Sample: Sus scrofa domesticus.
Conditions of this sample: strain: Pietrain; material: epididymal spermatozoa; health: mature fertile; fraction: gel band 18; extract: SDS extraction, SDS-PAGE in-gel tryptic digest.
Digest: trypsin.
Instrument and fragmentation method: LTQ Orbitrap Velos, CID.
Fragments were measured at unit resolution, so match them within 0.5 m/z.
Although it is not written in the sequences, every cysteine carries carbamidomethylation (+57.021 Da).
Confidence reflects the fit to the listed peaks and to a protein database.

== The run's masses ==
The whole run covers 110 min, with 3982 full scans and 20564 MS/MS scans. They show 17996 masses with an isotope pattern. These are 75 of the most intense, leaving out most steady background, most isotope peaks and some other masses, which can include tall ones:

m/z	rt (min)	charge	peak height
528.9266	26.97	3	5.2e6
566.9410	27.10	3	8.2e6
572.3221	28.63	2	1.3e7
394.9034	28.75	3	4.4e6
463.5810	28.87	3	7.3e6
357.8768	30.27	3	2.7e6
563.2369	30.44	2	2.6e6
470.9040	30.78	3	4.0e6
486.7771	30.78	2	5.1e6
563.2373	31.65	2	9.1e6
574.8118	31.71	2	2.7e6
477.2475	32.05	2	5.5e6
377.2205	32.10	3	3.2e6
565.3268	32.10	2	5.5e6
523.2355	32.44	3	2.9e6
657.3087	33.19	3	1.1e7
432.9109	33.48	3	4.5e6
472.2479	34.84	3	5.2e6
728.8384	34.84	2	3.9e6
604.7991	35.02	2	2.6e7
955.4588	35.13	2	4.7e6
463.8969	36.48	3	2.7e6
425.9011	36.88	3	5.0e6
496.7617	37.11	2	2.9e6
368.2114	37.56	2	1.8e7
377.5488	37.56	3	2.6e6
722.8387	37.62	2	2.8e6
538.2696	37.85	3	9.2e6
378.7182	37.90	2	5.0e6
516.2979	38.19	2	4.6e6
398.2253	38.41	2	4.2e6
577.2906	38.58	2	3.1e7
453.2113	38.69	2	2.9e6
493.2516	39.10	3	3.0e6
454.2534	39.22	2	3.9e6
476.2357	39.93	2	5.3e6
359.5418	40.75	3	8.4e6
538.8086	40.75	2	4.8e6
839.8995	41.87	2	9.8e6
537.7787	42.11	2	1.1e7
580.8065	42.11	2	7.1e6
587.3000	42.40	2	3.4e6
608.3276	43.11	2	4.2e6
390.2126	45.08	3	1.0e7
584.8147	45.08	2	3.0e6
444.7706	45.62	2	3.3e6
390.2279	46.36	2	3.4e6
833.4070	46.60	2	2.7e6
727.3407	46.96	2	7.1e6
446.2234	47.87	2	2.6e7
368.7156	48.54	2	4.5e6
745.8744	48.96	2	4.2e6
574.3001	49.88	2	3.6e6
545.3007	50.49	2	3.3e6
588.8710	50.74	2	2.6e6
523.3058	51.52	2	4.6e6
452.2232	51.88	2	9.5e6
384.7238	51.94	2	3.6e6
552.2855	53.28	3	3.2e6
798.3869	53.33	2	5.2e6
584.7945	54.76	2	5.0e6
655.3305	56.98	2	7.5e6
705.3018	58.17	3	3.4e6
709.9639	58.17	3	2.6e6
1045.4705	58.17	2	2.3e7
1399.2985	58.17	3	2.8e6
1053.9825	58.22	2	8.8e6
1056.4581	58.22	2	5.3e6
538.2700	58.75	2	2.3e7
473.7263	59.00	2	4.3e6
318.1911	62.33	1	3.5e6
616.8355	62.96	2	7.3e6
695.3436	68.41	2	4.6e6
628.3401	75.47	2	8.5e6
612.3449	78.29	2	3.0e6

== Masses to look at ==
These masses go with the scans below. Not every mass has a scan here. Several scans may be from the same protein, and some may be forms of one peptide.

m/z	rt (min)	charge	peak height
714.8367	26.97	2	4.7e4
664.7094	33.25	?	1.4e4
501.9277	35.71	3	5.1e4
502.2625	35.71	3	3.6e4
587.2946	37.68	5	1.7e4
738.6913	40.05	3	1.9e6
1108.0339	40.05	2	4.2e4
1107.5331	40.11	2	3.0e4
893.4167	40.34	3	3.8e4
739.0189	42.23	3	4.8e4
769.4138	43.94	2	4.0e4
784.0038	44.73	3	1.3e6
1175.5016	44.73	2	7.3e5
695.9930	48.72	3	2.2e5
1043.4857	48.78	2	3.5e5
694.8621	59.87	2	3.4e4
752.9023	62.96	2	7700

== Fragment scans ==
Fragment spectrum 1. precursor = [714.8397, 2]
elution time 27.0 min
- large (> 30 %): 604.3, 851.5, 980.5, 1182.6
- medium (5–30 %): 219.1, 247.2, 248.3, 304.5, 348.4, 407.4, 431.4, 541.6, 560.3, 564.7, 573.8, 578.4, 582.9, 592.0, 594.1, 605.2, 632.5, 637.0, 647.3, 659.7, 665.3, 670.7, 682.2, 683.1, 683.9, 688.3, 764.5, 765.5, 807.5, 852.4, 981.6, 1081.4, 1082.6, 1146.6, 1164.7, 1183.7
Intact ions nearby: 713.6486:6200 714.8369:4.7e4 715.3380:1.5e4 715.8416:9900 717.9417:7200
Proposed sequence: FVTTESCPTSATK
ID confidence: 99%
Other possibilities: none close
Source protein: LY6/PLAUR domain containing 4 (LYPD4, D3K5J4)
Peaks accounted for:
ion	m/z
a2	219.1
b2	247.2
y2	248.3
b3	348.4
b4-H2O	431.4
y10++	541.6
b5-H2O	560.3
b5	578.4
y11-H2O++	582.9
y11++	592.0
y6	604.3
y6 13C	605.2
y12-H2O++	632.5
b6-H2O	647.3
b6	665.3
y7	764.5
y7 13C	765.5
b7-H2O	807.5
y8	851.5
y8 13C	852.4
y9	980.5
y9 13C	981.6
y11	1182.6
y11 13C	1183.7

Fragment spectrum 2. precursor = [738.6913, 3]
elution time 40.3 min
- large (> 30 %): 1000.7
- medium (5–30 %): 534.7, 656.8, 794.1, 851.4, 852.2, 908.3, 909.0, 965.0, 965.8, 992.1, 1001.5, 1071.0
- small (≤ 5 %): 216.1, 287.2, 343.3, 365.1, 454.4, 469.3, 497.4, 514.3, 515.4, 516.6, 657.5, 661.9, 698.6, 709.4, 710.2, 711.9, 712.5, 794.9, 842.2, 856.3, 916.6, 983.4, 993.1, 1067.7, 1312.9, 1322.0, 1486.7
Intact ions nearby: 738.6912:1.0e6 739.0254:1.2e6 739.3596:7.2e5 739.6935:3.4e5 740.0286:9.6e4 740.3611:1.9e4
Proposed sequence: SQANLDNCPFPNQPDLQKK
ID confidence: 99%
Other possibilities: none close
Source protein: Cystatin C (CST3, A0A8D1FEU4)
Peaks accounted for:
ion	m/z
b3	287.2
y6++	365.1
b5-NH3	497.4
b5	514.3
y4	516.6
y9++	534.7
y11++	656.8
y18+++	710.2
y14-H2O++	842.2
y14++	851.4
y9	1067.7
b13	1486.7

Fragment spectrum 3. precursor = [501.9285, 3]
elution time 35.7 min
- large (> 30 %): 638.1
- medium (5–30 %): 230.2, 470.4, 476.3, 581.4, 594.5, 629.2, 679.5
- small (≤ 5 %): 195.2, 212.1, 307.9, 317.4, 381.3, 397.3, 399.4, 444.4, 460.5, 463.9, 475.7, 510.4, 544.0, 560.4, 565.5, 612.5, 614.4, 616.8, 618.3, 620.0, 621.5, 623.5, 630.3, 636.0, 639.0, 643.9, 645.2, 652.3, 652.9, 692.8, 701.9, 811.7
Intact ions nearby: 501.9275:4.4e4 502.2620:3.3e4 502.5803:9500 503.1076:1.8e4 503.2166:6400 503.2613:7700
Proposed sequence: TQSTFKSTEISFK
ID confidence: 99%
Other possibilities: none close
Source protein: Fatty acid-binding protein, heart (FABP3, O02772)
Peaks accounted for:
ion	m/z
b2-H2O	212.1
b2	230.2
y3	381.3
y8++	470.4
y4-H2O	476.3
y9++	544.0
y10++	594.5
y11-H2O++ or y11-NH3++	629.2
y11++	638.1
b12++	679.5
y12++	701.9

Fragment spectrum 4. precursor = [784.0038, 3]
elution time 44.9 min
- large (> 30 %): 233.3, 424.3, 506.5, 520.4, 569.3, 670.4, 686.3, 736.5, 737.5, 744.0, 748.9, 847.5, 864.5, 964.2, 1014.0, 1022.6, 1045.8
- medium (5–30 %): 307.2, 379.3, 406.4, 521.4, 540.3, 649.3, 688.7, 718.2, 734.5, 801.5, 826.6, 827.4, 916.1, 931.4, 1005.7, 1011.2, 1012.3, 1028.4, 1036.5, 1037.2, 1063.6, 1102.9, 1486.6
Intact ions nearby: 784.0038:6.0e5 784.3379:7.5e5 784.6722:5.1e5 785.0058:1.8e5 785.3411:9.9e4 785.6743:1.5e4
Proposed sequence: FIYGGCQGNNNNFQSENVCK
ID confidence: 99%
Other possibilities: none close
Source protein: BPTI/Kunitz inhibitor domain-containing protein (A0A8D0XGH9)
Peaks accounted for:
ion	m/z
a2	233.3
y2	307.2
y3	406.4
b3	424.3
y8++	506.5
y4	520.4
y4 13C	521.4
y5	649.3
b12++	670.4
y12++	734.5
y6	736.5
y6 13C	737.5
b13++	744.0
b7	826.6
y7	864.5
b16++	916.1
y17++	964.2
b18++	1022.6
y18-H2O++	1036.5
y18++	1045.8
b19++	1102.9
b13	1486.6

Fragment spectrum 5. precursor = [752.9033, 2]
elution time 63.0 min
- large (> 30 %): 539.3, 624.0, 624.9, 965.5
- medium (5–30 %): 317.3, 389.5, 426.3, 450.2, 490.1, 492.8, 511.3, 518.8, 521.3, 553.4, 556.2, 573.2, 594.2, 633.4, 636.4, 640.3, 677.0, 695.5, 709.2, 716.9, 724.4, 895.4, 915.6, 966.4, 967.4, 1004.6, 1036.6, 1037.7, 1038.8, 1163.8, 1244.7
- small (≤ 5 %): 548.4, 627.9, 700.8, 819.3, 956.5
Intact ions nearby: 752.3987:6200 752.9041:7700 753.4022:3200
Proposed sequence: SGIPIAPPAFYSQR at M+1
ID confidence: 99%
Other possibilities: none close
Source protein: ALMS1 centrosome and basal body associated protein (ALMS1, A0A4X1W1T2)
Peaks accounted for:
ion	m/z
b5-H2O	450.2
a6	511.3
y9++	518.8
b6-H2O	521.3
b6	539.3
y4	553.4
y11++	624.0
b7	636.4
y13++	709.2
y8	965.5
y8 13C	966.4
y9	1036.6

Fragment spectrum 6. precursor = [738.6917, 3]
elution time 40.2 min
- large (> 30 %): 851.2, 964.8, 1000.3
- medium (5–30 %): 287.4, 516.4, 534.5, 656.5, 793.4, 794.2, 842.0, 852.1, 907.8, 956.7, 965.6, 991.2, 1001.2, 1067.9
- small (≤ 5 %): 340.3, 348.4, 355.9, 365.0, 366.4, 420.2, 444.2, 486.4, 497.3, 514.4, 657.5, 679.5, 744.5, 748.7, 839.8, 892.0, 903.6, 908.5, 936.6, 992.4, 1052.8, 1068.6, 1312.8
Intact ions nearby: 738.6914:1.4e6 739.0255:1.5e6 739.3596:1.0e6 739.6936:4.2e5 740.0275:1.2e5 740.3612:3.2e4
Same precursor as scan 2 and at about the same time. Shared peaks include scan 2's b3, b5, y4, y6++, y9, y9++, y11++ and y14++.
Proposed sequence: SQANLDNCPFPNQPDLQKK
ID confidence: 99%
Other possibilities: none close
Source protein: Cystatin C (CST3, A0A8D1FEU4)
Peaks accounted for:
ion	m/z
b3	287.4
y6++	365.0
b5-NH3	497.3
b5	514.4
y4	516.4
y9++	534.5
y11++	656.5
y13++	793.4
y14++	851.2
b8	903.6
y15++	907.8
y16++	964.8
y17-H2O++	991.2
y17++	1000.3
y9	1067.9

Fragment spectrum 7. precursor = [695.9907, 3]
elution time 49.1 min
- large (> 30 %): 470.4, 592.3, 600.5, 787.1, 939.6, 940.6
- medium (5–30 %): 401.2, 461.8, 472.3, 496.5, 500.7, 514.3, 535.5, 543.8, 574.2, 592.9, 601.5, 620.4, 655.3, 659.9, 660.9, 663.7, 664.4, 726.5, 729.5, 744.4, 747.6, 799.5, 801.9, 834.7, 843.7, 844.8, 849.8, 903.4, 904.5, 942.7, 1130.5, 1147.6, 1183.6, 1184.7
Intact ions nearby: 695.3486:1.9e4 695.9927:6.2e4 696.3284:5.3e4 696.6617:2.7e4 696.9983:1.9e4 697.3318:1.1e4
Compared with scan 2, this peptide measures about 128.10 Da lighter. Recurring here: that scan's b5. Moved by the same mass, divided by the ion's charge: scan 2's y9 to 939.6 (y8 here), y9++ to 470.4 (y8++ here), y11++ to 592.3 (y10++ here), y14++ to 787.1 (y13++ here).
Proposed sequence: SQANLDNCPFPNQPDLQK
ID confidence: 90%
Other possibilities: none close
Source protein: Cystatin C (CST3, A0A8D1FEU4)
Peaks accounted for:
ion	m/z
b4	401.2
y8++	470.4
b9++	500.7
b5	514.3
y9++	543.8
b10++	574.2
y10++	592.3
y5	600.5
y5 13C	601.5
y12++	729.5
y13++	787.1
y14++	843.7
b15++	849.8
b8	903.4
b8 13C	904.5
y8	939.6
y8 13C	940.6
b10	1147.6
y10	1183.6
y10 13C	1184.7

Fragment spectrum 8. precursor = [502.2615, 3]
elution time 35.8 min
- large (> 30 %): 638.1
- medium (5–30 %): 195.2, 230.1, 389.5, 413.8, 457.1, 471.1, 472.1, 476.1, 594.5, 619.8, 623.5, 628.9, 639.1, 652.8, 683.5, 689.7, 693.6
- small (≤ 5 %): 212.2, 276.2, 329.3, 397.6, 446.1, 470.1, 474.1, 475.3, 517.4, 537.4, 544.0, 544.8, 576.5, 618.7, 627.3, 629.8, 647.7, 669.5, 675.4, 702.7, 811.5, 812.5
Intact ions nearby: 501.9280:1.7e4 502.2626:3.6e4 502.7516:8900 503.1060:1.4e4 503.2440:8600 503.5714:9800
Proposed sequence: TQSTFKSTEISFK at M+1
ID confidence: 99%
Other possibilities: none close
Source protein: Fatty acid-binding protein, heart (FABP3, O02772)
Peaks accounted for:
ion	m/z
b2-H2O	212.2
b2	230.1
y9++	544.0
y10++	594.5
y5	623.5
y11-H2O++	628.9
y11++	638.1
b6 or y12-NH3++	693.6
y7	811.5

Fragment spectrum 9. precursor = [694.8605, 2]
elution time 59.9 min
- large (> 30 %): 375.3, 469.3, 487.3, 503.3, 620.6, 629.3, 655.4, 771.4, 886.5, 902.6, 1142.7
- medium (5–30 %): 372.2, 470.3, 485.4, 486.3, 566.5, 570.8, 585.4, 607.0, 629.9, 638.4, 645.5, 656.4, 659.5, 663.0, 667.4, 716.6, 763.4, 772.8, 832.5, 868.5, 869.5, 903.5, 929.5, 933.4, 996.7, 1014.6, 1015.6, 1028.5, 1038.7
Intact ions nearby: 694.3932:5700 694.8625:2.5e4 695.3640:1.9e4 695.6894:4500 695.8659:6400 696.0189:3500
Proposed sequence: SANTLWNVQKDL
ID confidence: 99%
Other possibilities: none close
Source protein: L-lactate dehydrogenase C chain (LDHC, Q9TSX5)
Peaks accounted for:
ion	m/z
y3	375.3
b5-H2O	469.3
y4-H2O	485.4
b5	487.3
y4	503.3
y5-NH3	585.4
a6	645.5
b6-H2O	655.4
y6	716.6
b8-H2O	868.5
b8-NH3	869.5
b8	886.5
y7	902.6
y7 13C	903.5
b9	1014.6
y8	1015.6
b10	1142.7

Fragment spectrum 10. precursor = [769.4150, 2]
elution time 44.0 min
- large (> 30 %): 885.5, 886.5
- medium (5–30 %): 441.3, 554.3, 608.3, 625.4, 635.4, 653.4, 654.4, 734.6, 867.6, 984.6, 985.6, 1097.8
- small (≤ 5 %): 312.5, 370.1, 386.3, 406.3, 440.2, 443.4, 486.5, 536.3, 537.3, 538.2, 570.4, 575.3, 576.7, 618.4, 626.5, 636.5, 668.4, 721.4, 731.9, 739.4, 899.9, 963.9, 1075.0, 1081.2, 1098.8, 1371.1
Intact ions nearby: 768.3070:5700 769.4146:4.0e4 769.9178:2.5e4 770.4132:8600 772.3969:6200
Proposed sequence: PASGQLVPGGVVEEAK
ID confidence: 90%
Other possibilities: none close
Source protein: 2-iminobutanoate/2-iminopropanoate deaminase (RIDA, A0A8D0NPR8)
Peaks accounted for:
ion	m/z
b5	441.3
y9++	443.4
b6-H2O	536.3
b6-NH3	537.3
b6	554.3
y5	575.3
a7	625.4
b7-H2O	635.4
b7	653.4
b7 13C	654.4
y9	885.5
y9 13C	886.5
y10	984.6
y10 13C	985.6
y11	1097.8
y11 13C	1098.8

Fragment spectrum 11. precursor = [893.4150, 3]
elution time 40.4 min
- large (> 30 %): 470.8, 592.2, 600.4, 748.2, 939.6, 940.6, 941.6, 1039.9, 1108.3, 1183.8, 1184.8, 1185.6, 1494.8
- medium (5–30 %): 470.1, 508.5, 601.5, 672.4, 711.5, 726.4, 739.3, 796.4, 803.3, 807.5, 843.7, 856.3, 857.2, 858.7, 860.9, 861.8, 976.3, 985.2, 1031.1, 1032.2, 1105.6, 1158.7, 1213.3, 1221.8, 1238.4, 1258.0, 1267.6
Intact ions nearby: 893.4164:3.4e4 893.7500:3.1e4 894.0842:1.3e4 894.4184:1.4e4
Proposed sequence: TTCTKSQANLDNCPFPNQPDLQK at M+1
ID confidence: 35%
Other possibilities: TTCTKSQANLDNCPFPN(deam)QPDLQK (15%); TTCTKSQANLDN(deam)CPFPNQPDLQK (15%); TTCTKSQANLDNCPFPNQ(deam)PDLQK (10%); another sequence or form (25%)
Source protein: Cystatin C (CST3, A0A8D1FEU4), if the peptide is right
Peaks accounted for, taking the likeliest candidate:
ion	m/z
b5	592.2
y5	600.4
y5 13C	601.5
y11++	672.4
y6-NH3	711.5
b13++	748.2
b14++	796.4
b7	807.5
y14++	843.7
b15-H2O++	860.9
y8	939.6
b18++	1039.9
b10	1105.6
y10	1183.8
y10 13C	1184.8
y21++	1238.4
b13	1494.8

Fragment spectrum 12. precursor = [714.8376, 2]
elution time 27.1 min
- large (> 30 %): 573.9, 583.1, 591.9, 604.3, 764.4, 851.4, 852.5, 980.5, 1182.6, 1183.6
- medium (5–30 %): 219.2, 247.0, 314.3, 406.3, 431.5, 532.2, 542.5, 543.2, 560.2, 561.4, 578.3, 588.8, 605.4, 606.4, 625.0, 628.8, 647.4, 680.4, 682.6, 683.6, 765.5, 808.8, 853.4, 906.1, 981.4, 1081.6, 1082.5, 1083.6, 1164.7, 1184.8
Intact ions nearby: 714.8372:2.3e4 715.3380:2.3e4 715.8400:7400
The same precursor as scan 1 and at about the same time. Recurring here: that scan's b5, y6, y7, y8, y9, y11 and y11++.
Proposed sequence: FVTTESCPTSATK
ID confidence: 99%
Other possibilities: none close
Source protein: LY6/PLAUR domain containing 4 (LYPD4, D3K5J4)
Peaks accounted for:
ion	m/z
a2	219.2
y4	406.3
b5-H2O	560.2
b5	578.3
y11++	591.9
y6	604.3
y6 13C	605.4
b6-H2O	647.4
y7	764.4
y7 13C	765.5
y8	851.4
y8 13C	852.5
y9	980.5
y9 13C	981.4
y10	1081.6
y10 13C	1082.5
y11	1182.6
y11 13C	1183.6

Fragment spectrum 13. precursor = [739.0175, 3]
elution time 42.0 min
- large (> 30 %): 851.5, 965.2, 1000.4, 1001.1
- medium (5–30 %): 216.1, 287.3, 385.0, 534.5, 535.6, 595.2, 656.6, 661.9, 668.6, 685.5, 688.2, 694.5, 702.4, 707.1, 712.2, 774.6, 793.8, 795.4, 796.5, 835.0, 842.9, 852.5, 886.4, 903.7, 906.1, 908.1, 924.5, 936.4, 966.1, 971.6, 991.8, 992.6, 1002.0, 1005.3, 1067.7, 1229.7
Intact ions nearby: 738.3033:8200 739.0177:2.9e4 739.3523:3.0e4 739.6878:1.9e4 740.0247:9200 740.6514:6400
Relative to scan 6, this peptide measures about 0.98 Da heavier. The peaks in common include that scan's y9, y9++, y11++, y13++, y14++, y15++, y16++ and y17++.
Proposed sequence: SQANLDN(deam)CPFPNQPDLQKK
ID confidence: 80%
Other possibilities: another sequence or form (20%)
Source protein: Cystatin C (CST3, A0A8D1FEU4), if the peptide is right
Peaks accounted for:
ion	m/z
b2	216.1
b3	287.3
y9++	534.5
y11++	656.6
y13++	793.8
y14++	851.5
b8-H2O	886.4
y15++	908.1
y16++	965.2
y17-H2O++ or y17-NH3++	991.8
y17++	1000.4
y9	1067.7

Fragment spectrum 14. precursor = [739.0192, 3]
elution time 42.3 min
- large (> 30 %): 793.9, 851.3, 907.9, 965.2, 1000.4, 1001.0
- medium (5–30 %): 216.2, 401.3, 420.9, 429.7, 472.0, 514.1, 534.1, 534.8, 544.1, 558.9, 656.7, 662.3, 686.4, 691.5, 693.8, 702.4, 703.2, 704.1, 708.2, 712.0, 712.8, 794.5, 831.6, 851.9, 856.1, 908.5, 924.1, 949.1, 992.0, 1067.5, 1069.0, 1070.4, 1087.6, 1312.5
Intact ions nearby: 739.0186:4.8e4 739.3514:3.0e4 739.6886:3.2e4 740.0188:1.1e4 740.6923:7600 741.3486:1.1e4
Relative to scan 6, this peptide measures about 0.98 Da heavier. Recurring here: scan 6's y9, y9++, y11++, y13++, y14++, y15++, y16++ and y17++.
Proposed sequence: SQANLDN(deam)CPFPNQPDLQKK
ID confidence: 65%
Other possibilities: SQANLDNCPFPN(deam)QPDLQKK (15%); SQANLDNCPFPNQPDLQ(deam)KK (10%); SQANLDNCPFPNQ(deam)PDLQKK (5%)
The peaks do not settle the modification site.
Source protein: Cystatin C (CST3, A0A8D1FEU4)
Peaks accounted for, taking the likeliest candidate:
ion	m/z
b2	216.2
b5	514.1
y9++	534.1
y11++	656.7
y13++	793.9
y14++	851.3
y15++	907.9
y16++	965.2
y17++	1000.4
y9	1067.5

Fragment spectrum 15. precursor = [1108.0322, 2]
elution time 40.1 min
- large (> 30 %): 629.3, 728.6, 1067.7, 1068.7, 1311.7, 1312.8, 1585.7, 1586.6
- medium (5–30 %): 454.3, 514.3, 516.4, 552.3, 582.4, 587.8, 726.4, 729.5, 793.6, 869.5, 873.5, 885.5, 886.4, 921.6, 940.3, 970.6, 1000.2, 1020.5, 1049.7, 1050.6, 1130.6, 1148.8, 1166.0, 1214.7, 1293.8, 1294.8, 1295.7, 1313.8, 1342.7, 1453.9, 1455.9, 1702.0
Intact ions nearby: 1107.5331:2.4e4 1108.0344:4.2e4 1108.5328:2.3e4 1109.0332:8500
Proposed sequence: SQANLDNCPFPNQPDLQKK at M+1
ID confidence: 55%
Other possibilities: SQANLDN(deam)CPFPNQPDLQKK (30%); another sequence or form (15%)
The 1 Da shift has two readings: isotope or deamidation.
Source protein: Cystatin C (CST3, A0A8D1FEU4)
Peaks accounted for, taking the likeliest candidate:
ion	m/z
b5	514.3
y4	516.4
b6	629.3
b7-NH3	726.4
y6	728.6
y6 13C	729.5
y13++	793.6
b8-H2O	885.5
b8-NH3	886.4
y8	970.6
y17++	1000.2
y9-H2O	1049.7
y9-NH3	1050.6
y9	1067.7
y9 13C	1068.7
b10-NH3	1130.6
y10	1214.7
y11-H2O	1293.8
y11-NH3	1294.8
y11-NH3 13C	1295.7
y11	1311.7
y11 13C	1312.8
y13	1585.7
y13 13C	1586.6

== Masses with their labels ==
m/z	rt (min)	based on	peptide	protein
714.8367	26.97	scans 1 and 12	FVTTESCPTSATK	LYPD4
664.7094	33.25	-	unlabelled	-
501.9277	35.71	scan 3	TQSTFKSTEISFK	FABP3
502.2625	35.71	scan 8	TQSTFKSTEISFK at M+1	FABP3
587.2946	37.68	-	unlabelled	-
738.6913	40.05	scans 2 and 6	SQANLDNCPFPNQPDLQKK	CST3
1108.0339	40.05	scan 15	SQANLDNCPFPNQPDLQKK at M+1 (uncertain)	CST3
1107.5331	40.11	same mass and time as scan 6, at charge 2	SQANLDNCPFPNQPDLQKK	CST3
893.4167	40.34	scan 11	TTCTKSQANLDNCPFPNQPDLQK at M+1 (only a guess)	CST3, if the peptide is right
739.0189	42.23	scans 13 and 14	SQANLDN(deam)CPFPNQPDLQKK (uncertain)	CST3, if the peptide is right
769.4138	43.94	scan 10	PASGQLVPGGVVEEAK	RIDA
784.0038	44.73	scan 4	FIYGGCQGNNNNFQSENVCK	BPTI/Kunitz inhibitor domain-containing protein (A0A8D0XGH9)
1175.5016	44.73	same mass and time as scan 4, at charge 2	FIYGGCQGNNNNFQSENVCK	BPTI/Kunitz inhibitor domain-containing protein (A0A8D0XGH9)
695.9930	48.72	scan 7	SQANLDNCPFPNQPDLQK	CST3
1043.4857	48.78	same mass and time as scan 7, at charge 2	SQANLDNCPFPNQPDLQK	CST3
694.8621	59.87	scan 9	SANTLWNVQKDL	LDHC
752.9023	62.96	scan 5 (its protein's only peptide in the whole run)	SGIPIAPPAFYSQR at M+1	ALMS1 (rests on one peptide)

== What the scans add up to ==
- Scans 2, 6, 7, 14 and 15: 2 peptides of Cystatin C (CST3, A0A8D1FEU4). These scans cover residues 151-169 of its 195 residues. Scans 11 and 13 may belong here too.